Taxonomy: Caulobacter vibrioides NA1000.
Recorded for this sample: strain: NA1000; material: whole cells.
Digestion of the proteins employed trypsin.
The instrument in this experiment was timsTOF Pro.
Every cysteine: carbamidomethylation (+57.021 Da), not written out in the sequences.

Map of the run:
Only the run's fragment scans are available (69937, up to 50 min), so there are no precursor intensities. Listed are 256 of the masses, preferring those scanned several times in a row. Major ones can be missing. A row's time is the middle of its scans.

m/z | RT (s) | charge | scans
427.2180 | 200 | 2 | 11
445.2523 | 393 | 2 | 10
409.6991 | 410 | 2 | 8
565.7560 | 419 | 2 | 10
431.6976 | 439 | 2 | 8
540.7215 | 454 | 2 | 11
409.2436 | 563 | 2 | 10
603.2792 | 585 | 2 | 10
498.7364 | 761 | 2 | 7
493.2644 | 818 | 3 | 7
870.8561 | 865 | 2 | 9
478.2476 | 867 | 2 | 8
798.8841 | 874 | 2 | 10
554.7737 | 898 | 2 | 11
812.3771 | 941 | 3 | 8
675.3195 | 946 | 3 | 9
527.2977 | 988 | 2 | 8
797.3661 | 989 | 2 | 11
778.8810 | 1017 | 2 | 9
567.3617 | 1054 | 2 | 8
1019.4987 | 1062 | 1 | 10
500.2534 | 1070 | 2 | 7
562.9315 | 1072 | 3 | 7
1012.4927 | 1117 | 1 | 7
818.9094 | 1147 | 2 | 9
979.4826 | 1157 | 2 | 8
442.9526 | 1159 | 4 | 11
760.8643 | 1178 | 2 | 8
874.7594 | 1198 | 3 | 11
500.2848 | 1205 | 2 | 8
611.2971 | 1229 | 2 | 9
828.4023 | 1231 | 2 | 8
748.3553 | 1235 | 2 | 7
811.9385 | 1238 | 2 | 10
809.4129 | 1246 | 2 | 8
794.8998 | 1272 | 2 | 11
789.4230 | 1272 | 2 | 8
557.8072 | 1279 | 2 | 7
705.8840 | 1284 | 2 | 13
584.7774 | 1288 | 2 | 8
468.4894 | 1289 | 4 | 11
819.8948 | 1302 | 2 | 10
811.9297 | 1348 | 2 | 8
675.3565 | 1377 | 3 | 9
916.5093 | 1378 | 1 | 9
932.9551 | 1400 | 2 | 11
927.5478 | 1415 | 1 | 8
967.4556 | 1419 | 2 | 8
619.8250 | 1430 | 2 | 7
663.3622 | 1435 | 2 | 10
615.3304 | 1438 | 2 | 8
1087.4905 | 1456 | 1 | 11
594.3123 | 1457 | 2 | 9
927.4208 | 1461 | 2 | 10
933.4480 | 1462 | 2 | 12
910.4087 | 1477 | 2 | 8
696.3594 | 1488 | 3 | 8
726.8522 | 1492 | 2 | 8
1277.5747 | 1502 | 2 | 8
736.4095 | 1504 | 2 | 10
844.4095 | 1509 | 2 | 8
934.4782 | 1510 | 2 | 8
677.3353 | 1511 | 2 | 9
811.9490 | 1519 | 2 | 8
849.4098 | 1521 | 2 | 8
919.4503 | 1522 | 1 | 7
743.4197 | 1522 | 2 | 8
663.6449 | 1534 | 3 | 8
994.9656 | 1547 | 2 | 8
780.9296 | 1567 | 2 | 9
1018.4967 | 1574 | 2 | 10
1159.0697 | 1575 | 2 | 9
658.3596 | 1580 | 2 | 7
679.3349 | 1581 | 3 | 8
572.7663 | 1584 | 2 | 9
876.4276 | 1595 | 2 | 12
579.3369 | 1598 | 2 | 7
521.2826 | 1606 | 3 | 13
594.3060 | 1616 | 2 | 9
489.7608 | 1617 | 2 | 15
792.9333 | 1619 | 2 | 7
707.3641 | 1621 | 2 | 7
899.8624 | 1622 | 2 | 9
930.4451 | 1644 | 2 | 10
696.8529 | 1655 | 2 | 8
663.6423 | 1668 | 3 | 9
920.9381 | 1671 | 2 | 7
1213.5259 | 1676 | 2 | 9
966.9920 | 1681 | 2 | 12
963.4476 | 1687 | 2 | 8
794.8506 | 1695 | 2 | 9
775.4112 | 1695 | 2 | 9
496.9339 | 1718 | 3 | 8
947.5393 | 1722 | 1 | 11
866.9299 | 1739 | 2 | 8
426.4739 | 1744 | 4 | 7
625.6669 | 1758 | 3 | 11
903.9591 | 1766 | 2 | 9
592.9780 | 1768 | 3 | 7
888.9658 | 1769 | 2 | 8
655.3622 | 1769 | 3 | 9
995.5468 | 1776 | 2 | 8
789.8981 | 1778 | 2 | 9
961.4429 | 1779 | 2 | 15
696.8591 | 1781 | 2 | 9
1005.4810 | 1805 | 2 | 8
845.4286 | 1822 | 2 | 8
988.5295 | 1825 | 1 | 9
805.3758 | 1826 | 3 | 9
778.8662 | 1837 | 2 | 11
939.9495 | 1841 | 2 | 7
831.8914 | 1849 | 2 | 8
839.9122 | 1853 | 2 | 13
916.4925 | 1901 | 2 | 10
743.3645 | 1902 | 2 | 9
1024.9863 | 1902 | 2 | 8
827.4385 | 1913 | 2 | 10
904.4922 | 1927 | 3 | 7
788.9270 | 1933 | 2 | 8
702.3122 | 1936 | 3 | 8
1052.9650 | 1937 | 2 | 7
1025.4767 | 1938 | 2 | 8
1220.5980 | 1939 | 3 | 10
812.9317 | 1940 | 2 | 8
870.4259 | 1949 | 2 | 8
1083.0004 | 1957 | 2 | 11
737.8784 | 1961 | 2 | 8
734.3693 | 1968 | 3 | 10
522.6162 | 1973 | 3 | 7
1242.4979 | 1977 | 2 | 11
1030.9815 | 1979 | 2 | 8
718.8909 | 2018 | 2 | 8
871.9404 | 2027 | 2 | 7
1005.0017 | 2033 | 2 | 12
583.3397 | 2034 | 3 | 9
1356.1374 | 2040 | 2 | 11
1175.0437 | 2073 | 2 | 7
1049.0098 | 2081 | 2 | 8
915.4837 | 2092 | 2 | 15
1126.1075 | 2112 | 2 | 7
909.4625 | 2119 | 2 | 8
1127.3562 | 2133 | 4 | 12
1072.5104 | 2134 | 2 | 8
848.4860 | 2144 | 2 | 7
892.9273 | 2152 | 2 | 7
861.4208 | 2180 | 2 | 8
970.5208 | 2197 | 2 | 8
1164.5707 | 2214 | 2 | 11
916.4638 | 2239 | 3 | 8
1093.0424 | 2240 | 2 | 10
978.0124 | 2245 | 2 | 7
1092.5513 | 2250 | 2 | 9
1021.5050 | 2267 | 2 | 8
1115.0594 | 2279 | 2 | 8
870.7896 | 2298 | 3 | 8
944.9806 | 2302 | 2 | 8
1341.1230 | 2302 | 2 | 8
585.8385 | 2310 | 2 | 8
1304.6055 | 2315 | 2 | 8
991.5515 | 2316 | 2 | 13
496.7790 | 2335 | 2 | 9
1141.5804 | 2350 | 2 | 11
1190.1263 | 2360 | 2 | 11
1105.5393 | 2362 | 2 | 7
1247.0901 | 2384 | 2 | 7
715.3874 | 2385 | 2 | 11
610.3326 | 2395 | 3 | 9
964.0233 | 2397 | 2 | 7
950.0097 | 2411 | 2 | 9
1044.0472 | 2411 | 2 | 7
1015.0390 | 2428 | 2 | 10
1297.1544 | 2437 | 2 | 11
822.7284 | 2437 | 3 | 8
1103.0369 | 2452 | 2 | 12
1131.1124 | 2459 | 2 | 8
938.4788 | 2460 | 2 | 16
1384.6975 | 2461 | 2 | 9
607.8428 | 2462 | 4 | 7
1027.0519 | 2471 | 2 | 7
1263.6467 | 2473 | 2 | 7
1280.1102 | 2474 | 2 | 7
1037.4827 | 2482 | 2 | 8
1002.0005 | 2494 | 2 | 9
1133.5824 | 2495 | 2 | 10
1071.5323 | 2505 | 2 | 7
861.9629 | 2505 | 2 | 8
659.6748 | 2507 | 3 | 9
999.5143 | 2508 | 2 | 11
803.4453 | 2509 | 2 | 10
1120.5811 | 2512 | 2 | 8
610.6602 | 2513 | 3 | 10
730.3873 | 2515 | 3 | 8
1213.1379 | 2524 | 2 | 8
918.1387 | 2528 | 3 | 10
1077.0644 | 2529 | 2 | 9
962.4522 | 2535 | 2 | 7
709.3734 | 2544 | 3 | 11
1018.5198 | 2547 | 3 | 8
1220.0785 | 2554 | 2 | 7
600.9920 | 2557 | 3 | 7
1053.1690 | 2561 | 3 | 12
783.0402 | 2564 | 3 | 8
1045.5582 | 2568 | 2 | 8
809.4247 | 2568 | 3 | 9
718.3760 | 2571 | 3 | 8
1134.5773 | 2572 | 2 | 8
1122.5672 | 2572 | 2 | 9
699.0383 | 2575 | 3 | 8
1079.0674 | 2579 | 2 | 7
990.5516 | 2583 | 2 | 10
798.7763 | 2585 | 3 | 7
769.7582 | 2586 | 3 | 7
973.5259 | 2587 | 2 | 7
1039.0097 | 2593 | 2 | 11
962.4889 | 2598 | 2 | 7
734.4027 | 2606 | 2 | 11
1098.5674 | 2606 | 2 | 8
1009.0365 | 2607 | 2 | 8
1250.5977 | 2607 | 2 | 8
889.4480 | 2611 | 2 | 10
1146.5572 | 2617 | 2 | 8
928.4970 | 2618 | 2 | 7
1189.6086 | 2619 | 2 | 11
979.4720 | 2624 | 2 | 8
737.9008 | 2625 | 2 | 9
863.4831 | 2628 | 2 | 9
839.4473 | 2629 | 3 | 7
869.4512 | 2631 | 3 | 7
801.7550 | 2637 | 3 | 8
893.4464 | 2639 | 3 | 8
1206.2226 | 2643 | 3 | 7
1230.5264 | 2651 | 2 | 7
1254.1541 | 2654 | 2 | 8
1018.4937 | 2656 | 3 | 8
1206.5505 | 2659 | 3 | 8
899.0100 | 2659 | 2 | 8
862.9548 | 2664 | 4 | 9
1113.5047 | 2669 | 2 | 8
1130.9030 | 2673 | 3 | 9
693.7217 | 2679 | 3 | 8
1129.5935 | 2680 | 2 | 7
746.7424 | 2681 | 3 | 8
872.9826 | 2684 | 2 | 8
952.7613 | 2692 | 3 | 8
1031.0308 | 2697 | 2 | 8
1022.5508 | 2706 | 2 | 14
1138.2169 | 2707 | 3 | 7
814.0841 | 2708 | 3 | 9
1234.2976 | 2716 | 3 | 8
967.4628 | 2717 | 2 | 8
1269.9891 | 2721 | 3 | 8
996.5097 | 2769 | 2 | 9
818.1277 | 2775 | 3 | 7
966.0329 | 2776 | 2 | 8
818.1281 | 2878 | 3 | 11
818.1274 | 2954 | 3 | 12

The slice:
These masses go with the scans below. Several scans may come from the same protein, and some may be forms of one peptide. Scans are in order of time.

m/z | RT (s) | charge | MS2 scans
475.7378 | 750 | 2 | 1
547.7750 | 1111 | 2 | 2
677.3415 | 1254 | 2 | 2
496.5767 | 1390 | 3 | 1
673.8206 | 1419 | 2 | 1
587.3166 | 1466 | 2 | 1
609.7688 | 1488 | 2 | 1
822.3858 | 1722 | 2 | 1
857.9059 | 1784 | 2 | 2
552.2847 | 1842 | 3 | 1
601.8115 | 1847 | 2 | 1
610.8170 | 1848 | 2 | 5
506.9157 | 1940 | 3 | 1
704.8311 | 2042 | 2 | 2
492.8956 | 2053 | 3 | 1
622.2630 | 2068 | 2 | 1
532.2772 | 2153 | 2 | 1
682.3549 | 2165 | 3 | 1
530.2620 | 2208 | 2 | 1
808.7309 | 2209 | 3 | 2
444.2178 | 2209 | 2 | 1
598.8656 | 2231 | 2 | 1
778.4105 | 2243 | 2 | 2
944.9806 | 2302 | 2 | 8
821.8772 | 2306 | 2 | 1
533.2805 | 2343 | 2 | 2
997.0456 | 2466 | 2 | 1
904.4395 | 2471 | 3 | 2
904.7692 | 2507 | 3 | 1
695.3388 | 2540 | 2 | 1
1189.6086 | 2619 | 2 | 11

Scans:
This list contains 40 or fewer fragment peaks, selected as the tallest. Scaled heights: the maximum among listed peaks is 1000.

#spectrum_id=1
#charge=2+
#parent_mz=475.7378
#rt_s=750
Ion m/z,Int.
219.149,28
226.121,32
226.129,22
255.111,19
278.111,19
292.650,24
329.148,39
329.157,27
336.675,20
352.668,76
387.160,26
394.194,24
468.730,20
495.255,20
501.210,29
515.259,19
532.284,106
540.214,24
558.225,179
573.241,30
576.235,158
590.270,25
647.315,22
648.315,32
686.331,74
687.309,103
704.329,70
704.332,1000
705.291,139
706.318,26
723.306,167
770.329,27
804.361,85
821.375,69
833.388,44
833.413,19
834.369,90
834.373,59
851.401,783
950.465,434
Identified fragments: y4 at 532.284, y5 +D at 647.315, y6 +G at 704.332, y6++ at 352.668, y7 +F at 851.401, b7 at 804.361, y4-NH3 at 515.259, y6-NH3 at 687.309, y7-H2O at 833.388, y7-NH3 at 834.373, a2 at 219.149, parent at 950.465, int(GDR) at 329.157
ID: VFGDRNDK
Reliability: high
Lower-ranked matches: none found

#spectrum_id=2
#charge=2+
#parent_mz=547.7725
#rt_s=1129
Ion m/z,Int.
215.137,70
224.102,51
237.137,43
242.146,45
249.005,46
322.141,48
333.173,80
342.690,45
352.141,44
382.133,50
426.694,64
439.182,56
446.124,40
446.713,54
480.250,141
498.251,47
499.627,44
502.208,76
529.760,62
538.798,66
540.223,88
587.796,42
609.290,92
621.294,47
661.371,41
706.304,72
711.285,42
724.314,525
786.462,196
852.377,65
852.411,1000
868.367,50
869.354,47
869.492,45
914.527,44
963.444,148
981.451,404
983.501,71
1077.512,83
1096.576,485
Identified fragments: y3 +GEK at 333.173, y4 +F at 480.250, y5 +E at 609.290, y6 +D at 724.314, y7 +K at 852.411, y8 +E at 981.451, y6-H2O at 706.304, y8-H2O at 963.444, a2 at 215.137
ID: IEKDEFGEK
Reliability: high
Lower-ranked matches: none found

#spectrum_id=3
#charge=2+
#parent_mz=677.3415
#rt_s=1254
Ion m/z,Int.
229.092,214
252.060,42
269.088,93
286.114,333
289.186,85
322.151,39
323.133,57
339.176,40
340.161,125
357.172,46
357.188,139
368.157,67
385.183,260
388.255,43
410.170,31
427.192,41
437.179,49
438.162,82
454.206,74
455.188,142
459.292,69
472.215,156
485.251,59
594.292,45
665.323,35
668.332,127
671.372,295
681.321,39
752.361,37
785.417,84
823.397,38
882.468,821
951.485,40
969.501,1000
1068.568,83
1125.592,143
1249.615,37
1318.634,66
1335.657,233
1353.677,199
Identified fragments: y3 +AAK at 289.186, y4 +V at 388.255, y5 +A at 459.292, y7 +PD at 671.372, y8 +N at 785.417, y9 +P at 882.468, y10 +S at 969.501, y10++ at 485.251, y11 +V at 1068.568, y12 +G at 1125.592, b2 +NN at 229.092, b3 +G at 286.114, b4 +V at 385.183, b5 +S at 472.215, y10-H2O at 951.485, b3-NH3 at 269.088, b4-NH3 at 368.157, b5-H2O at 454.206, b5-NH3 at 455.188, a4 at 357.188, parent-H2O++ at 668.332, parent at 1353.677, int(PNPDAV) at 594.292
ID: NNGVSPNPDAVAAK
Reliability: high
Lower-ranked matches: none found

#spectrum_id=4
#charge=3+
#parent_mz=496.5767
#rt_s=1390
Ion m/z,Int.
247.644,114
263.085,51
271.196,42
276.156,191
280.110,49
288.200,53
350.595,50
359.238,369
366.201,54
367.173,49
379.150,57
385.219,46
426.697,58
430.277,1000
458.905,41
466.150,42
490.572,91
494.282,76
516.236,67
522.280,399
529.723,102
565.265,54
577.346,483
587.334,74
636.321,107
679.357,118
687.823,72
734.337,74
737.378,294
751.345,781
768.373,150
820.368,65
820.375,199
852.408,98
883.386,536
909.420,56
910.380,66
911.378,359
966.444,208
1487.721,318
Identified fragments: y2 +IR at 288.200, y3 +A at 359.238, y4 +A at 430.277, y5 +F at 577.346, y6 +C at 737.378, y7 +D at 852.408, y7++ at 426.697, y8 +G at 909.420, y9 +G at 966.444, y12++ +RDH at 687.823, b3 +IRD at 385.219, b4 +H at 522.280, b6 +GG at 636.321, b7 +D at 751.345, b8 +C at 911.378, b9++ +F at 529.723, b7-H2O++ at 367.173, a4 at 494.282, a8 at 883.386, parent-H2O+++ at 490.572, parent at 1487.721
ID: IRDHGGDCFAAIR
Reliability: high
Lower-ranked matches: none found

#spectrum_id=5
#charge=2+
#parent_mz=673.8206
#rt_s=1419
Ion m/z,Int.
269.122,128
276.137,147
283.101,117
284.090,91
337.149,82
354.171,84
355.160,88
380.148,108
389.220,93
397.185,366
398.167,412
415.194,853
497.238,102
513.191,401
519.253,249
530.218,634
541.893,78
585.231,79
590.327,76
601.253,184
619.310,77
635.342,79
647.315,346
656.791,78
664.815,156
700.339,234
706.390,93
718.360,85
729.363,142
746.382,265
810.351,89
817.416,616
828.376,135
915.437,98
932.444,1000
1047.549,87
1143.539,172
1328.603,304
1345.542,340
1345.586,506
Identified fragments: y4 at 415.194, y5 +D at 530.218, y6 +A at 601.253, y8 +QV at 828.376, b4 at 519.253, b5 +Q at 647.315, b6 +V at 746.382, b7 +A at 817.416, b8 +D at 932.444, b10 +PN at 1143.539, y4-NH3 at 398.167, y5-NH3 at 513.191, b3-H2O at 354.171, b3-NH3 at 355.160, b6-NH3 at 729.363, parent-H2O++ at 664.815, int(PNG) at 269.122
ID: KDQFQVADPNGQ
Reliability: high
Lower-ranked matches: none found

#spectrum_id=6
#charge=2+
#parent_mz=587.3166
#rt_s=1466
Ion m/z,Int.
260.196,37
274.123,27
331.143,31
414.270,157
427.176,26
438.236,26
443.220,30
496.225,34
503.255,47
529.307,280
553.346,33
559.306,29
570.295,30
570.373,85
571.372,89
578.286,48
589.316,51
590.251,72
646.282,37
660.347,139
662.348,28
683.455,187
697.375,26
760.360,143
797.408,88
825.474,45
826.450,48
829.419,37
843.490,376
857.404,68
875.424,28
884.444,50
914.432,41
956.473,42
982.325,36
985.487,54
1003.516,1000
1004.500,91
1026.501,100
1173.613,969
Identified fragments: y2 +IK at 260.196, y4 +PG at 414.270, y5 +R at 570.373, y6 +L at 683.455, y7 +C at 843.490, y8 +C at 1003.516, b3 +GIC at 331.143, b6 +CLR at 760.360, b7 +P at 857.404, b8 +G at 914.432, y5-NH3 at 553.346, y7-NH3 at 826.450, a7 at 829.419, int(IC) at 274.123, int(CCLR) at 590.251
ID: GICCLRPGIK
Reliability: high
Lower-ranked matches: none found
Likely also present: FAASHMPGSLR, 2+, precursor 587.30. Ions: y5 at 529.307, y6 at 660.347, y7 at 797.408, y8 at 884.444

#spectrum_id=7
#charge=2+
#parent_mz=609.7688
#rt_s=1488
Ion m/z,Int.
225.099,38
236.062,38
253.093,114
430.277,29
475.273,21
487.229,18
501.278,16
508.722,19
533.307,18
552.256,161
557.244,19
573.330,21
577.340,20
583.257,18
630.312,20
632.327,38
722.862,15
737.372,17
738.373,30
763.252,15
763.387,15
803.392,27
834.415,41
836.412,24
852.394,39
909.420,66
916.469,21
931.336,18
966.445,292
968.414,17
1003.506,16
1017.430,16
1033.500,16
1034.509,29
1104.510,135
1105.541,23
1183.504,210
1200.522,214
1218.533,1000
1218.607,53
Relative to scan 4, the neutral mass is about 269.19 Da lighter. Recurring here: scan 4's y4, y5, y6, y7, y8 and y9. Moved by the same mass: that scan's b4 to 253.093 (b2 here).
Identified fragments: y4 at 430.277, y5 +F at 577.340, y6 +C at 737.372, y7 +D at 852.394, y8 +G at 909.420, y9 +G at 966.445, y10++ +H at 552.256, b2 +DH at 253.093, b9 at 931.336, a2 at 225.099, parent at 1218.533
ID: DHGGDCFAAIR
Reliability: high
Lower-ranked matches: none found

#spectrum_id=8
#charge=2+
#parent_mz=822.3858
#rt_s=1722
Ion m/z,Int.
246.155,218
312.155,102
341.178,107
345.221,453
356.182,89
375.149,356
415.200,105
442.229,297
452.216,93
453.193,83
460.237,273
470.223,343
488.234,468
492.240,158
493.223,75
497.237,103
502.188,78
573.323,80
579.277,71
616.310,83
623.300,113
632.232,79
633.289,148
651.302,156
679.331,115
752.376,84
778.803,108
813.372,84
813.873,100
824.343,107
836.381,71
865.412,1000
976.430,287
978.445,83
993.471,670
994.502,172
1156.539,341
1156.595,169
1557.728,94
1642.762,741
Identified fragments: y2 +AR at 246.155, y3 +V at 345.221, y8 at 865.412, y9 +Q at 993.471, y9++ at 497.237, y10 +Y at 1156.539, b4 at 375.149, b5 +L at 488.234, b6 +Y at 651.302, b8 +QG at 836.381, y9-NH3 at 976.430, b5-H2O at 470.223, b6-H2O at 633.289, a5 at 460.237, a6 at 623.300, parent-H2O++ at 813.372, parent-NH3++ at 813.873, int(SLYQ) at 492.240, int(ESLY) at 493.223
ID: SAESLYQGGENYVAR
Reliability: high
Lower-ranked matches: none found

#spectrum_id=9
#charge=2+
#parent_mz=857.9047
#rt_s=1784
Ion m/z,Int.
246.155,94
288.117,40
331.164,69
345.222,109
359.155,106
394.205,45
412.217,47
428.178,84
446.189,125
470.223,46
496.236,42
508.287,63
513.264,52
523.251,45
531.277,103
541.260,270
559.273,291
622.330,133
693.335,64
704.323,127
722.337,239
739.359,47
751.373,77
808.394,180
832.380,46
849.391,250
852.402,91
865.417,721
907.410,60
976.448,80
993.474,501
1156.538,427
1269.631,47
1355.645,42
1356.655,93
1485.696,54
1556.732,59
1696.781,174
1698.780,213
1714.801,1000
Compared with scan 8, the neutral mass is about 71.04 Da heavier. Shared peaks include that scan's y2, y3, y8, y9 and y10. Shifted by that mass: that scan's b4 to 446.189 (b5 here), b5 to 559.273 (b6 here), b6 to 722.337 (b7 here), b8 to 907.410 (b9 here).
Identified fragments: y2 +AR at 246.155, y3 +V at 345.222, y4 +Y at 508.287, y5 +N at 622.330, y6 +E at 751.373, y7 +G at 808.394, y8 +G at 865.417, y9 +Q at 993.474, y10 +Y at 1156.538, y11 +L at 1269.631, y12 +S at 1356.655, y13 +E at 1485.696, y14 +A at 1556.732, b4 at 359.155, b5 +S at 446.189, b6 +L at 559.273, b7 +Y at 722.337, b9 +QG at 907.410, y9-NH3 at 976.448, b5-H2O at 428.178, b6-H2O at 541.260, b7-H2O at 704.323, b8-H2O at 832.380, a4 at 331.164, a6 at 531.277, parent-NH3++ at 849.391, parent at 1714.801, int(SAE) at 288.117
ID: ASAESLYQGGENYVAR
Reliability: high
Lower-ranked matches: none found

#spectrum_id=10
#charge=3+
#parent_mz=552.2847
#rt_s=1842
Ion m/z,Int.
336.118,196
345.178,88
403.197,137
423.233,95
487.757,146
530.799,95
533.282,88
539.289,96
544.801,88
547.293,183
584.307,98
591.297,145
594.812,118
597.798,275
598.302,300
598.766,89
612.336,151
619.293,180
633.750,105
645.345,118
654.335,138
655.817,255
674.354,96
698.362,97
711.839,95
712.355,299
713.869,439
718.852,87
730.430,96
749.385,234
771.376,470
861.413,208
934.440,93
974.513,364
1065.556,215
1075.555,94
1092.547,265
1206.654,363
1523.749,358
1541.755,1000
Identified fragments: y5 at 612.336, y6 +H at 749.385, y9++ +TDK at 547.293, y10 +I at 1206.654, y12++ +GY at 713.869, y13 +D at 1541.755, y13++ at 771.376, y8-H2O at 974.513, y8-H2O++ at 487.757, y9-H2O at 1075.555, y10-H2O++ at 594.812, y13-H2O at 1523.749, int(DGY) at 336.118, int(TDK) at 345.178
ID: LDGYITDKHHLELT
Reliability: fairly high
Lower-ranked matches: none found

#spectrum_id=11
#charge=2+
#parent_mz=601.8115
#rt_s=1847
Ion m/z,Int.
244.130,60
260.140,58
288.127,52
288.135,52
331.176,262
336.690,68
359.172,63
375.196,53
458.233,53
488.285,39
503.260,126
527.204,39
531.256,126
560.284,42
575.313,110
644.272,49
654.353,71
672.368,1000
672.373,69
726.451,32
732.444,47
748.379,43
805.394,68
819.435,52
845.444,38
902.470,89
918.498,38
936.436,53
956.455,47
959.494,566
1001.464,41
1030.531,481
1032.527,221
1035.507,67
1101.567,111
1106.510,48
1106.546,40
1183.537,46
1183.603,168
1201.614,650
Identified fragments: y3 +AER at 375.196, y4 +I at 488.285, y5 +S at 575.313, y6 +P at 672.368, y6++ at 336.690, y7 +F at 819.435, y8 +T(-h2o) at 902.470, y9 +G at 959.494, y10 +A at 1030.531, y11 +A at 1101.567, b3 +TAA at 244.130, b6 +GT(-h2o)F at 531.256, y6-H2O at 654.353, a6 at 503.260, int(GT(-h2o)F) at 288.135, int(AGT(-h2o)F) at 359.172
ID: TAAGT(-h2o)FPSIAER
Reliability: fairly high
Lower-ranked matches: none found

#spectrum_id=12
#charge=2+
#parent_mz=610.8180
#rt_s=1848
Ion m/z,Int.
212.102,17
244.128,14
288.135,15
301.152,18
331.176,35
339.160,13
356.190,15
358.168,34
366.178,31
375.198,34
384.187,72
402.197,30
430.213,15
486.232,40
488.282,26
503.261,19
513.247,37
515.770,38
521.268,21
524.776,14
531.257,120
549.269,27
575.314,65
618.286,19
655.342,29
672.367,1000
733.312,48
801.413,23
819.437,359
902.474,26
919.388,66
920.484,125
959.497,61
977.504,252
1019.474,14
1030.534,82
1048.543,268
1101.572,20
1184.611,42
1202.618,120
Compared with scan 11, this peptide measures about 18.01 Da heavier. Recurring here: that scan's b3, y3, y4, y5, y6 and y7. Moved by the same mass: that scan's b6 to 549.269, y8 to 920.484, y9 to 977.504, y10 to 1048.543.
Identified fragments: y3 +AER at 375.198, y4 +I at 488.282, y5 +S at 575.314, y6 +P at 672.367, y7 +F at 819.437, y8 +T at 920.484, y9 +G at 977.504, y10 +A at 1048.543, y10++ at 524.776, b3 +TAA at 244.128, b4 +G at 301.152, b5 +T at 402.197, b6 +F at 549.269, y3-NH3 at 358.168, y6-NH3 at 655.342, y8-H2O at 902.474, y9-H2O at 959.497, y10-H2O at 1030.534, y10-H2O++ at 515.770, y11-H2O at 1101.572, b5-H2O at 384.187, b6-H2O at 531.257, a6 at 521.268
ID: TAAGTFPSIAER
Reliability: high
Lower-ranked matches: none found

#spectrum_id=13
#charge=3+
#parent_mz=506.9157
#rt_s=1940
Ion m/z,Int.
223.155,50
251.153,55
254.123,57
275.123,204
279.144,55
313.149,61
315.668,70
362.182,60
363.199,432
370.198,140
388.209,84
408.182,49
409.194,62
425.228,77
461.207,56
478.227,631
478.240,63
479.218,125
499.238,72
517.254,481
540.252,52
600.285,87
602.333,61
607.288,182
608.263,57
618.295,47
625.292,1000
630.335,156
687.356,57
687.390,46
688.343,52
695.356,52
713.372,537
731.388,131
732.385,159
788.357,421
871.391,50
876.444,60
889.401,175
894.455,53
Identified fragments: y3 +TSR at 363.199, y4 +D at 478.227, y5 +F at 625.292, y5++ at 313.149, y6 +Y at 788.357, y7 +T at 889.401, b2 +HH at 275.123, b3 +L at 388.209, b4 +E at 517.254, b5 +L at 630.335, b5++ at 315.668, b6 +T at 731.388, b7 +Y at 894.455, y4-NH3 at 461.207, y5-H2O at 607.288, y5-NH3 at 608.263, y7-H2O at 871.391, b3-H2O at 370.198, b4-H2O at 499.238, b6-H2O at 713.372, b7-H2O at 876.444
ID: HHLELTYFDTSR
Reliability: high
Lower-ranked matches: none found

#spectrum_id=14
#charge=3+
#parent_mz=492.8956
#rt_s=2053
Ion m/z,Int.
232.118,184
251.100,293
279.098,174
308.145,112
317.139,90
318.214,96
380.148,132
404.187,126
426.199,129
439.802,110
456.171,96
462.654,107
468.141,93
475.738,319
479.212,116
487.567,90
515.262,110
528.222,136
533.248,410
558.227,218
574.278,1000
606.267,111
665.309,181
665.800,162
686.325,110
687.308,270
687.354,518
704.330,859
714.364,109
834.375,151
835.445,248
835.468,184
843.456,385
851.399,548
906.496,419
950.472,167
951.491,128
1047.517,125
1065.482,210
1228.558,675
Identified fragments: y6 at 704.330, y7 +F at 851.399, y7++ at 426.199, y8 +V at 950.472, y8++ at 475.738, y9 +D at 1065.482, y9++ at 533.248, y10 +Y at 1228.558, y11++ +T at 665.309, b11++ at 665.800, y4-NH3 at 515.262, y6-H2O at 686.325, y6-NH3 at 687.308, y7-NH3 at 834.375, y10-NH3++ at 606.267, int(YD-CO) at 251.100, int(YD) at 279.098, int(TYDV) at 479.212
ID: FTYDVFGDRNDK
Reliability: high
Lower-ranked matches: none found

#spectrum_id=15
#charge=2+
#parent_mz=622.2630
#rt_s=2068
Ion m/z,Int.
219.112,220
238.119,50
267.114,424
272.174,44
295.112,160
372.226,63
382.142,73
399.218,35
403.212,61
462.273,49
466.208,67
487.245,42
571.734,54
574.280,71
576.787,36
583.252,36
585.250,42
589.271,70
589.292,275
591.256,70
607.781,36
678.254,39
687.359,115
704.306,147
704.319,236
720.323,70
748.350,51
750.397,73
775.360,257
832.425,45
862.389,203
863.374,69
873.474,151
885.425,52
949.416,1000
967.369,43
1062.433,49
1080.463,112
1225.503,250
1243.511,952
Identified fragments: y2 +PR at 272.174, y3 +M at 403.212, y4 +W at 589.292, y5 +D at 704.319, y6 +A at 775.360, y7 +S at 862.389, y8 +S at 949.416, y9 +M at 1080.463, b2 +YM at 295.112, b3 +S at 382.142, y8-H2O++ at 466.208, a2 at 267.114
ID: YMSSADWMPR
Reliability: high
Lower-ranked matches: none found

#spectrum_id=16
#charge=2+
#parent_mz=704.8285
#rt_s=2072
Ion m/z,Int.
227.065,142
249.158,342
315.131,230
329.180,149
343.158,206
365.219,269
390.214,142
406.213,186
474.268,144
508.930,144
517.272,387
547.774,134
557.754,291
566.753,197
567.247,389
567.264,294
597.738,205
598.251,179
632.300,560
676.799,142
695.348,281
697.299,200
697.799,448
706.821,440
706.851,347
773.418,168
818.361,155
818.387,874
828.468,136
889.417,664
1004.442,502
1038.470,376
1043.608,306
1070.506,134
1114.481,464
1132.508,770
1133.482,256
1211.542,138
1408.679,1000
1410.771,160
Identified fragments: y4 at 517.272, y5 +D at 632.300, y6 +W at 818.387, y7 +A at 889.417, y8 +D at 1004.442, y9 +Q at 1132.508, y9++ at 566.753, y9-H2O at 1114.481, y9-H2O++ at 557.754, a2 at 249.158, int(QDA) at 315.131, int(DLN) at 343.158
ID: YIQDAWDLNDR
Reliability: high
Lower-ranked matches: none found

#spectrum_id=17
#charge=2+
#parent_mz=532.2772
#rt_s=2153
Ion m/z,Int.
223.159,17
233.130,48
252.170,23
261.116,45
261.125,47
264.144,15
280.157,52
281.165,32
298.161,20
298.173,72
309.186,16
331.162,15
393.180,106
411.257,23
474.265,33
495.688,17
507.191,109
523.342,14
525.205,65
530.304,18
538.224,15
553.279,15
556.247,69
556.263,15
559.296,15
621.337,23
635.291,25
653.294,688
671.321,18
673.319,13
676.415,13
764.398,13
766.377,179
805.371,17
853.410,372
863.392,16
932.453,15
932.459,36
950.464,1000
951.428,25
Identified fragments: y3 +MDK at 393.180, y4 +Y at 556.247, y5 +P at 653.294, y6 +L at 766.377, y7 +S at 853.410, y8 +P at 950.464, b3 +IPS at 298.173, b4 +L at 411.257, y4-H2O at 538.224, y5-H2O at 635.291, y8-H2O at 932.453, int(PYMD) at 507.191
ID: IPSLPYMDK
Reliability: high
Lower-ranked matches: none found

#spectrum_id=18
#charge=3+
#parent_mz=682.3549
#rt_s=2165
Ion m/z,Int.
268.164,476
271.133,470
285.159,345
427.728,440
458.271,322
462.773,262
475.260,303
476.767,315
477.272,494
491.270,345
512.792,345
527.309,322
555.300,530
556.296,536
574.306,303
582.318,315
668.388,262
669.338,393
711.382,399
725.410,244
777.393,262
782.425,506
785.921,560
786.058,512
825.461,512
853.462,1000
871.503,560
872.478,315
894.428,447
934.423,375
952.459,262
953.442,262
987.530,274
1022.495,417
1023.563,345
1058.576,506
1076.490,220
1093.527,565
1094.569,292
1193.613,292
Identified fragments: y7 at 894.428, y9 +AG at 1022.495, y10 +A at 1093.527, b7 at 555.300, b8 +L at 668.388, b9 +G at 725.410, b10 +G at 782.425, b11 +A at 853.462, b12++ +V at 476.767, b13 +A at 1023.563, y8-NH3 at 934.423, y10-NH3 at 1076.490, b18-H2O++ at 777.393
ID: RAGAAGALGGAVAAGQEYIEGR
Reliability: fairly high
Lower-ranked matches: none found

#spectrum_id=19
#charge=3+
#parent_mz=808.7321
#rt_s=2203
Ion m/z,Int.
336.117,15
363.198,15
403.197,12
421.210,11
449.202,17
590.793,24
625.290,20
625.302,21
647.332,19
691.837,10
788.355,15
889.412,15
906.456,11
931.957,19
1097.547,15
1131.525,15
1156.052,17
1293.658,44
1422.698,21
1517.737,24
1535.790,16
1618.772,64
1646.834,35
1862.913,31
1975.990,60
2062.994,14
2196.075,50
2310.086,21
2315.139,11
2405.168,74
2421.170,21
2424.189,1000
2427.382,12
Relative to scan 10, this peptide measures about 769.34 Da heavier. Moved by the same mass, divided by the ion's charge: that scan's y9++ to 931.957 (y15++ here), y10 to 1975.990 (y16 here), y13++ to 1156.052 (y19++ here).
Identified fragments: y3 +TSR at 363.198, y5 +FD at 625.290, y6 +Y at 788.355, y7 +T at 889.412, y9 +EL at 1131.525, y13 at 1646.834, y15 +TD at 1862.913, y15++ at 931.957, y16 +I at 1975.990, y18 +GY at 2196.075, y19++ +D at 1156.052, b4 at 449.202, b8 at 906.456, b10++ +HH at 590.793, b11 +L at 1293.658, b11++ at 647.332, b12 +E at 1422.698, b13 +L at 1535.790, a4 at 421.210, parent at 2424.189, int(DGY) at 336.117
ID: LDGYITDKHHLELTYFDTSR
Reliability: high
Lower-ranked matches: none found

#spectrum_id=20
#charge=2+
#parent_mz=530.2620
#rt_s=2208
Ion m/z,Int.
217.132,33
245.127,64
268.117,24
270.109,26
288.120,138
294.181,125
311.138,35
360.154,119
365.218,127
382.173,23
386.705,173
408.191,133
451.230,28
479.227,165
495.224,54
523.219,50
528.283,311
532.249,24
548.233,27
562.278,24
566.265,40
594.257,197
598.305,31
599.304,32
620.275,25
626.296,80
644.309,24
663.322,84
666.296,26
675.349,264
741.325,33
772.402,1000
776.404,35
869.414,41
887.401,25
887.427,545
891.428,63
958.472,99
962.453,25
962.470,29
Identified fragments: y2 +FK at 294.181, y3 +A at 365.218, y4 +Y at 528.283, y5 +F at 675.349, y6 +P at 772.402, y6++ at 386.705, y7 +D at 887.427, y8 +A at 958.472, b3 +TAD at 288.120, y7-H2O at 869.414, b3-H2O at 270.109, int(PF-CO) at 217.132, int(PF) at 245.127, int(FY) at 311.138, int(DPF) at 360.154, int(FYA) at 382.173, int(PFY) at 408.191, int(PFYA) at 479.227, int(DPFY) at 523.219, int(PFYAF) at 626.296
ID: TADPFYAFK
Reliability: high
Lower-ranked matches: none found

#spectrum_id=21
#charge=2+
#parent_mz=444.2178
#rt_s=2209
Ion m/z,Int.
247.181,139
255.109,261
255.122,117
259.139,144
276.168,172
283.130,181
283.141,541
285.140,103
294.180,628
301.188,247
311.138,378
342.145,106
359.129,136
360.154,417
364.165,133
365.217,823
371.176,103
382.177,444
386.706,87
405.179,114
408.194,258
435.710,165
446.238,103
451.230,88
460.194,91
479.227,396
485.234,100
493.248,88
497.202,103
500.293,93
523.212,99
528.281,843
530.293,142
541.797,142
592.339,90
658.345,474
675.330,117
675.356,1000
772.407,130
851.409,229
Relative to scan 20, this peptide measures about 172.09 Da lighter. The peaks in common include that scan's y2, y3, y4, y5, y6 and y6++.
Identified fragments: y2 +FK at 294.180, y3 +A at 365.217, y4 +Y at 528.281, y5 +F at 675.356, y6 +P at 772.407, y6++ at 386.706, b3 +DPF at 360.154, b4 +Y at 523.212, y2-H2O at 276.168, b3-H2O at 342.145, parent-NH3++ at 435.710, int(FY-CO) at 283.141, int(FY) at 311.138, int(FYA) at 382.177, int(PFY) at 408.194, int(PFYA) at 479.227
ID: DPFYAFK
Reliability: high
Lower-ranked matches: none found

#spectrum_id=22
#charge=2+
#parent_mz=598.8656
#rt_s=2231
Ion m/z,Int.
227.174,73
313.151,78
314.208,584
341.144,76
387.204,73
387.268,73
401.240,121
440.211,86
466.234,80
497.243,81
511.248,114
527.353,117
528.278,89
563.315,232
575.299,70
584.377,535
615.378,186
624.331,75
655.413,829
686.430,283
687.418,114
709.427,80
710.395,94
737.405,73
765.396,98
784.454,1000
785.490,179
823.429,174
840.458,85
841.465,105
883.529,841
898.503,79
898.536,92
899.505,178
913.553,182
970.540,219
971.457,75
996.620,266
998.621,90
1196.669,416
Identified fragments: y5 at 527.353, y6 +G at 584.377, y7 +A at 655.413, y8 +E at 784.454, y9 +V at 883.529, y10 +I at 996.620, b3 +SLI at 314.208, int(LI) at 227.174
ID: SLIVEAGGPIIK
Reliability: high
Lower-ranked matches: none found

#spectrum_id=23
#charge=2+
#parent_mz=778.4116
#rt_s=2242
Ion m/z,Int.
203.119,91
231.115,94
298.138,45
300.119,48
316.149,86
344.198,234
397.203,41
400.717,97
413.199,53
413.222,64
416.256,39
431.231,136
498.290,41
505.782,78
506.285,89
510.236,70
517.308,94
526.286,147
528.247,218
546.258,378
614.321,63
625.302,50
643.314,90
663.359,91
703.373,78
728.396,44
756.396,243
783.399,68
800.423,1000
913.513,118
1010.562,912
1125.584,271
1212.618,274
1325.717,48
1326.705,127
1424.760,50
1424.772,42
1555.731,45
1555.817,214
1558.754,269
Identified fragments: y3 +QIR at 416.256, y4 +T at 517.308, y6 +GE at 703.373, y7 +P at 800.423, y7++ at 400.717, y8 +L at 913.513, y9 +P at 1010.562, y9++ at 505.782, y10 +D at 1125.584, y11 +S at 1212.618, y12 +L at 1325.717, y12++ at 663.359, y13 +V at 1424.772, b2 +MV at 231.115, b3 +L at 344.198, b4 +S at 431.231, b5 +D at 546.258, b6 +P at 643.314, b7 +L at 756.396, y7-NH3 at 783.399, b4-H2O at 413.222, b5-H2O at 528.247, b6-H2O at 625.302, a2 at 203.119, a7 at 728.396, parent at 1555.817, int(LSD-H2O) at 298.138, int(SDP) at 300.119, int(LSD) at 316.149, y9++ isotope at 506.285
ID: MVLSDPLPGETQIR
Reliability: high
Lower-ranked matches: none found

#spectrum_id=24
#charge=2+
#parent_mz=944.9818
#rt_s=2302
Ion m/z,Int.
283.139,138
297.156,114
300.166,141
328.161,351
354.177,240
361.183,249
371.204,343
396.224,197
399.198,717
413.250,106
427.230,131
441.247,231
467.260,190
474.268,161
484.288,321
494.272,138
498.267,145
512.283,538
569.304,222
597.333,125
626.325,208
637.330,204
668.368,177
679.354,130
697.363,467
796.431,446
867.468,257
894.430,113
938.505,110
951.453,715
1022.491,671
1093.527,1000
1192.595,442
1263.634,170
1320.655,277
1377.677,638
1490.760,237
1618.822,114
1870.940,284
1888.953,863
Relative to scan 18, this peptide measures about 156.09 Da lighter. Recurring here: scan 18's y7, y9 and y10. Moved by the same mass: that scan's b7 to 399.198 (b6 here), b8 to 512.283 (b7 here), b9 to 569.304 (b8 here), b10 to 626.325 (b9 here), b11 to 697.363 (b10 here).
Identified fragments: y3 +EGR at 361.183, y4 +I at 474.268, y5 +Y at 637.330, y7 +QE at 894.430, y8 +G at 951.453, y9 +A at 1022.491, y10 +A at 1093.527, y11 +V at 1192.595, y12 +A at 1263.634, y13 +G at 1320.655, y14 +G at 1377.677, y15 +L at 1490.760, y17 +GA at 1618.822, b5 at 328.161, b6 +A at 399.198, b7 +L at 512.283, b8 +G at 569.304, b9 +G at 626.325, b10 +A at 697.363, b11 +V at 796.431, b12 +A at 867.468, b13 +A at 938.505, b7-H2O at 494.272, b10-H2O at 679.354, a5 at 300.166, a6 at 371.204, a7 at 484.288, parent at 1888.953
ID: AGAAGALGGAVAAGQEYIEGR
Reliability: high
Lower-ranked matches: none found

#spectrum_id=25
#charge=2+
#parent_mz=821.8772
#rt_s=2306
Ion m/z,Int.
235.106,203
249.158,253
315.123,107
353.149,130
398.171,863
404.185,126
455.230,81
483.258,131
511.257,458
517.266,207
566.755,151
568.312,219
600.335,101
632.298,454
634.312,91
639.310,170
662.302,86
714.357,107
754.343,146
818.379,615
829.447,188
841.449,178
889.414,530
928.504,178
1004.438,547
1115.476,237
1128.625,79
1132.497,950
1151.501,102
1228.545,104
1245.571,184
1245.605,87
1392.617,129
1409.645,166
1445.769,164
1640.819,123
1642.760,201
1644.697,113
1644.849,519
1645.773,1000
Against scan 16, this peptide measures about 234.10 Da heavier. Shared peaks include that scan's y4, y5, y6, y7, y8, y9 and y9++.
Identified fragments: y3 +NDR at 404.185, y4 +L at 517.266, y5 +D at 632.298, y6 +W at 818.379, y7 +A at 889.414, y8 +D at 1004.438, y9 +Q at 1132.497, y9++ at 566.755, y10 +I at 1245.571, b2 +AY at 235.106, b3 +Y at 398.171, b4 +I at 511.257, b5 +Q at 639.310, b6 +D at 754.343, y9-NH3 at 1115.476, y10-NH3 at 1228.545, a4 at 483.258
ID: AYYIQDAWDLNDR
Reliability: high
Lower-ranked matches: none found

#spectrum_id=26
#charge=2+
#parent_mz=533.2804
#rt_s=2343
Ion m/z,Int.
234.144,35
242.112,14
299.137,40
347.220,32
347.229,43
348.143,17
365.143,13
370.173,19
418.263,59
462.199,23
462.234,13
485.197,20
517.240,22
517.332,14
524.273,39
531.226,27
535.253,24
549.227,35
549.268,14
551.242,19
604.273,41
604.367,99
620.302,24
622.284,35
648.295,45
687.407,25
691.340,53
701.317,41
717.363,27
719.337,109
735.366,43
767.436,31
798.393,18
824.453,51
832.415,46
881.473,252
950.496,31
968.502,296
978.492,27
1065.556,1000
Identified fragments: y2 +SK at 234.144, y3 +I at 347.229, y4 +A at 418.263, y5 +V at 517.332, y6 +S at 604.367, y7 +Y at 767.436, y8 +G at 824.453, y9 +G at 881.473, y10 +S at 968.502, b3 +PSG at 242.112, b4 +G at 299.137, b5 +Y at 462.199, b6 +S at 549.227, b7 +V at 648.295, b8 +A at 719.337, b9 +I at 832.415, y10-H2O at 950.496, b6-H2O at 531.226, b8-H2O at 701.317, a7 at 620.302, a8 at 691.340, parent-H2O++ at 524.273, parent at 1065.556, int(SGGY) at 365.143
ID: PSGGYSVAISK
Reliability: high
Lower-ranked matches: none found

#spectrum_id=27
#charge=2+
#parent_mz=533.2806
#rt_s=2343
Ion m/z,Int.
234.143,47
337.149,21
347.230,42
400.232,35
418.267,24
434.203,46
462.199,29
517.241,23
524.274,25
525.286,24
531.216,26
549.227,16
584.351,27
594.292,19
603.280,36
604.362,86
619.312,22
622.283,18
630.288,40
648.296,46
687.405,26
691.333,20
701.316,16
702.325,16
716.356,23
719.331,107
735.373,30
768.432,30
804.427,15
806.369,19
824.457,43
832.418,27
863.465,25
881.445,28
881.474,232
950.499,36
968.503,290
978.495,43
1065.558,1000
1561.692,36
Same precursor as scan 26 and at about the same time. Shared peaks include that scan's b9, y2, y3, y4, y6, y8, y9 and y10.
Identified fragments: y2 +SK at 234.143, y3 +I at 347.230, y4 +A at 418.267, y6 +SV at 604.362, y8 +GY at 824.457, y9 +G at 881.474, y10 +S at 968.503, b5 at 462.199, b6 +S at 549.227, b7 +V at 648.296, b8 +A at 719.331, b9 +I at 832.418, y9-H2O at 863.465, y10-H2O at 950.499, b6-H2O at 531.216, b7-H2O at 630.288, b8-H2O at 701.316, a5 at 434.203, a9 at 804.427, parent-H2O++ at 524.274, parent at 1065.558
ID: PSGGYSVAISK
Reliability: high
Lower-ranked matches: none found

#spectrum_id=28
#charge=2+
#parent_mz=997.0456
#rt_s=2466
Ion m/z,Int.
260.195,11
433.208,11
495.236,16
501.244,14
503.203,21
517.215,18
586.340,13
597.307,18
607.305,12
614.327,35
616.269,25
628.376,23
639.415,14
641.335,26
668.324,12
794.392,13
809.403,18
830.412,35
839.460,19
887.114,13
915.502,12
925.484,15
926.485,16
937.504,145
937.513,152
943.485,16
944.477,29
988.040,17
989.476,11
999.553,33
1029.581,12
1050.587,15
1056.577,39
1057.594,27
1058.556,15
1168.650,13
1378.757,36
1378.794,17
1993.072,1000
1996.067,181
Identified fragments: y2 +LK at 260.195, y5 +RPD at 628.376, y8 +PPD at 937.513, y9 +I at 1050.587, b6 at 614.327, b8 +SE at 830.412, b9 +L at 943.485, b10 +I at 1056.577, b6-NH3 at 597.307, b9-H2O at 925.484, parent-H2O++ at 988.040, parent at 1993.072, b9-H2O isotope at 926.485
ID: LGLAQMSELIPPDRPDLK
Reliability: fairly high
Lower-ranked matches: none found

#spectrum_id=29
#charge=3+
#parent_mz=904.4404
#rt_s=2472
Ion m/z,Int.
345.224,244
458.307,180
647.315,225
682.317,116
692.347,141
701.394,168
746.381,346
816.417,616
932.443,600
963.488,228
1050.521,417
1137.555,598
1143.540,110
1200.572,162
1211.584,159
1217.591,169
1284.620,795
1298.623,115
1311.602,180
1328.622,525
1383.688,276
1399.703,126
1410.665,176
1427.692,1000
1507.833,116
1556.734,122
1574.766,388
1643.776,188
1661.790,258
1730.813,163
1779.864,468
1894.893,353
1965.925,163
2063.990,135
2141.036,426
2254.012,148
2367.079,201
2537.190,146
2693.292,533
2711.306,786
Relative to scan 5, this peptide measures about 1364.67 Da heavier. Shared peaks include that scan's b5, b6, b8 and b10. Shifted by that mass: that scan's y4 to 1779.864 (y16 here), y5 to 1894.893 (y17 here), y6 to 1965.925 (y18 here).
Identified fragments: y3 +GLR at 345.224, y4 +I at 458.307, y6 +NE at 701.394, y7 +D at 816.417, y8 +F at 963.488, y9 +S at 1050.521, y10 +S at 1137.555, y11 +F at 1284.620, y12 +V at 1383.688, y12++ at 692.347, y16 at 1779.864, y17 +D at 1894.893, y18 +A at 1965.925, b5 at 647.315, b6 +V at 746.381, b8 +AD at 932.443, b10 +PN at 1143.540, b11 +G at 1200.572, b12 +Q at 1328.622, b13 +V at 1427.692, b14 +F at 1574.766, b15 +S at 1661.790, b20 at 2254.012, b21 +I at 2367.079, b23 +GL at 2537.190, b12-NH3 at 1311.602, b13-NH3 at 1410.665, b14-H2O at 1556.734, b15-H2O at 1643.776, b16-H2O at 1730.813, a13 at 1399.703, parent at 2711.306
ID: KDQFQVADPNGQVFSSFDNEIGLR
Reliability: high
Lower-ranked matches: none found

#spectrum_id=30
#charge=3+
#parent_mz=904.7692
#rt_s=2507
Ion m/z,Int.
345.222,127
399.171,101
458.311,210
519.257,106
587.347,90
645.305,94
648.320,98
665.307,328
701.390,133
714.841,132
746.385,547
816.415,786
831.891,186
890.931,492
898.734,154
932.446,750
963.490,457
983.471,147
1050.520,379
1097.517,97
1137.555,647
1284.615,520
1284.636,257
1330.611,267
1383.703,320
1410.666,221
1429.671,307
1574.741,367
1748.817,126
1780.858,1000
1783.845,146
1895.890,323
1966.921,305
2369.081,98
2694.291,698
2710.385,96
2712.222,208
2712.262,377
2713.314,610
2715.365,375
Against scan 29, this peptide measures about 0.99 Da heavier. Recurring here: scan 29's y4, y6, y7, y8, y9, y10, y11 and y12. Shifted by that mass: that scan's y16 to 1780.858, y17 to 1895.890, y18 to 1966.921.
Identified fragments: y3 +GLR at 345.222, y4 +I at 458.311, y5 +E at 587.347, y6 +N at 701.390, y7 +D at 816.415, y8 +F at 963.490, y9 +S at 1050.520, y10 +S at 1137.555, y11 +F at 1284.615, y12 +V at 1383.703, y16 at 1780.858, y16++ at 890.931, y17 +D at 1895.890, y18 +A at 1966.921, y20++ +QV at 1097.517, b4 at 519.257, b6 +QV at 746.385, b8 +AD at 932.446, b12++ at 665.307, b13++ +V at 714.841, b15++ +FS at 831.891, b13-H2O at 1410.666
ID: KDQFQVADPN(deam)GQVFSSFDNEIGLR
Reliability: fairly high
Lower-ranked matches: KDQFQVADPNGQ(deam)VFSSFDNEIGLR (very low)
The site of the modification is ambiguous.

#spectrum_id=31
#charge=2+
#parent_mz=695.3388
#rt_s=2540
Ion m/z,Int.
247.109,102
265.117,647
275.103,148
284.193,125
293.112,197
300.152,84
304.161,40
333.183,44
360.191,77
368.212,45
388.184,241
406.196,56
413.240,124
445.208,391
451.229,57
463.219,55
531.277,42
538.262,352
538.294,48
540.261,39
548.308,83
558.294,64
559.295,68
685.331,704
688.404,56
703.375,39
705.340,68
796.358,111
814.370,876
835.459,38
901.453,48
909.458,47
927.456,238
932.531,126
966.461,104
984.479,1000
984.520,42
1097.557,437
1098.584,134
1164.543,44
Identified fragments: y2 +ER at 304.161, y3 +F at 451.229, y4 +S at 538.262, y5 +F at 685.331, y6 +E at 814.370, y7 +L at 927.456, y8 +G at 984.479, y9 +L at 1097.557, b2 +EY at 293.112, b3 +L at 406.196, b4 +G at 463.219, b6 +LE at 705.340, y6-H2O at 796.358, y8-H2O at 966.461, b2-H2O at 275.103, b3-H2O at 388.184, b4-H2O at 445.208, b5-H2O at 558.294, a2 at 265.117, int(GLE) at 300.152, int(LGLE) at 413.240
ID: EYLGLEFSFER
Reliability: high
Lower-ranked matches: none found

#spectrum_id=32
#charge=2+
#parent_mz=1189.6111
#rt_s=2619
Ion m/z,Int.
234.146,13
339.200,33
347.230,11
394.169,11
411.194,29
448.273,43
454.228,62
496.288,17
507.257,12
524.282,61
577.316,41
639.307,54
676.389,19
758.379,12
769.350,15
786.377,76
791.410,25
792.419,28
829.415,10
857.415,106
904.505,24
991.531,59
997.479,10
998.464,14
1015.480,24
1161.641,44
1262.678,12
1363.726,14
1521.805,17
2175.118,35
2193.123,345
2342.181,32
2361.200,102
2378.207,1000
Identified fragments: y2 +SK at 234.146, y3 +L at 347.230, y4 +T at 448.273, y5 +E at 577.316, y6 +V at 676.389, y7 +D at 791.410, y8 +I at 904.505, y9 +S at 991.531, y11 +GL at 1161.641, y12 +T at 1262.678, y13 +T at 1363.726, y15 +GT at 1521.805, y21 at 2193.123, b4 at 411.194, b5 +L at 524.282, b6 +D at 639.307, b7 +F at 786.377, b8 +A at 857.415, b10 +GT at 1015.480, y21-H2O at 2175.118, b4-NH3 at 394.169, b5-NH3 at 507.257, b7-NH3 at 769.350, b10-H2O at 997.479, b10-NH3 at 998.464, a5 at 496.288, a7 at 758.379, a8 at 829.415, parent at 2378.207, int(PQL) at 339.200, int(PQLD) at 454.228
ID: ANPQLDFAGTTTGLSIDVETLSK
Reliability: high
Lower-ranked matches: none found

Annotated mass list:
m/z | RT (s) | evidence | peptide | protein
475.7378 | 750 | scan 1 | VFGDRNDK | OAR protein (A0A0H3C6X0)
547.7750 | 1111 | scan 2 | IEKDEFGEK | OAR protein (A0A0H3C6X0)
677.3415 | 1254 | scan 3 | NNGVSPNPDAVAAK | OAR protein (A0A0H3C6X0)
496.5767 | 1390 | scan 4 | IRDHGGDCFAAIR | ppk1
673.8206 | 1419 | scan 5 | KDQFQVADPNGQ | OAR protein (A0A0H3C6X0)
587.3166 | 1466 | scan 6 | GICCLRPGIK | ppk1
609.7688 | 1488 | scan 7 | DHGGDCFAAIR | ppk1
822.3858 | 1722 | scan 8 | SAESLYQGGENYVAR | OAR protein (A0A0H3C6X0)
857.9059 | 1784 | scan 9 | ASAESLYQGGENYVAR | OAR protein (A0A0H3C6X0)
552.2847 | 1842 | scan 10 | LDGYITDKHHLELT | OAR protein (A0A0H3C6X0)
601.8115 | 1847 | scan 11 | TAAGT(-h2o)FPSIAER | OAR protein (A0A0H3C6X0)
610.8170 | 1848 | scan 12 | TAAGTFPSIAER | OAR protein (A0A0H3C6X0)
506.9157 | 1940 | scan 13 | HHLELTYFDTSR | OAR protein (A0A0H3C6X0)
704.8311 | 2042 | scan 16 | YIQDAWDLNDR | OAR protein (A0A0H3C6X0)
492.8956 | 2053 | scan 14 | FTYDVFGDRNDK | OAR protein (A0A0H3C6X0)
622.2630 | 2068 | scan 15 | YMSSADWMPR | ppk1
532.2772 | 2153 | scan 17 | IPSLPYMDK | OAR protein (A0A0H3C6X0)
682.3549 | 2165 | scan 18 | RAGAAGALGGAVAAGQEYIEGR | OAR protein (A0A0H3C6X0)
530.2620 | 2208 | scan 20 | TADPFYAFK | OAR protein (A0A0H3C6X0)
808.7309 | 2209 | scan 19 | LDGYITDKHHLELTYFDTSR | OAR protein (A0A0H3C6X0)
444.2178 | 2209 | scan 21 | DPFYAFK | OAR protein (A0A0H3C6X0)
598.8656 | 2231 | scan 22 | SLIVEAGGPIIK | OAR protein (A0A0H3C6X0)
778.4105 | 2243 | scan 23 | MVLSDPLPGETQIR | OAR protein (A0A0H3C6X0)
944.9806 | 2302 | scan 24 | AGAAGALGGAVAAGQEYIEGR | OAR protein (A0A0H3C6X0)
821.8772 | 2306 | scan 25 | AYYIQDAWDLNDR | OAR protein (A0A0H3C6X0)
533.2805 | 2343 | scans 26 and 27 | PSGGYSVAISK | OAR protein (A0A0H3C6X0)
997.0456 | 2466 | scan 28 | LGLAQMSELIPPDRPDLK | ppk1
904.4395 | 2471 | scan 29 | KDQFQVADPNGQVFSSFDNEIGLR | OAR protein (A0A0H3C6X0)
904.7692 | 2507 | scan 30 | KDQFQVADPN(deam)GQVFSSFDNEIGLR (site uncertain) | OAR protein (A0A0H3C6X0)
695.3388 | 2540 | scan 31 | EYLGLEFSFER | OAR protein (A0A0H3C6X0)
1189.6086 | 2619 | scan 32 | ANPQLDFAGTTTGLSIDVETLSK | OAR protein (A0A0H3C6X0)

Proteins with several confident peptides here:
- Scans 1, 2, 3, 5, 8, 9, 10, 11, 12, 13, 14, 16, 17, 18, 19, 20, 21, 22, 23, 24, 25, 26, 27, 29, 30, 31 and 32: 24 peptides of OAR protein (CCNA_00974, A0A0H3C6X0). These scans cover residues 95-105, 146-168, 306-317, 347-375, 396-411, 461-472, 518-539, 553-565, 574-597, 600-611, 696-709, 795-808, 825-835, 989-997 and 1018-1026 of its 1055 residues.
- Scans 4, 6, 7, 15 and 28: 5 peptides of Polyphosphate kinase (ppk1, A0A0H3C7E3). These scans cover residues 321-338, 350-362, 590-599 and 637-646 of its 738 residues.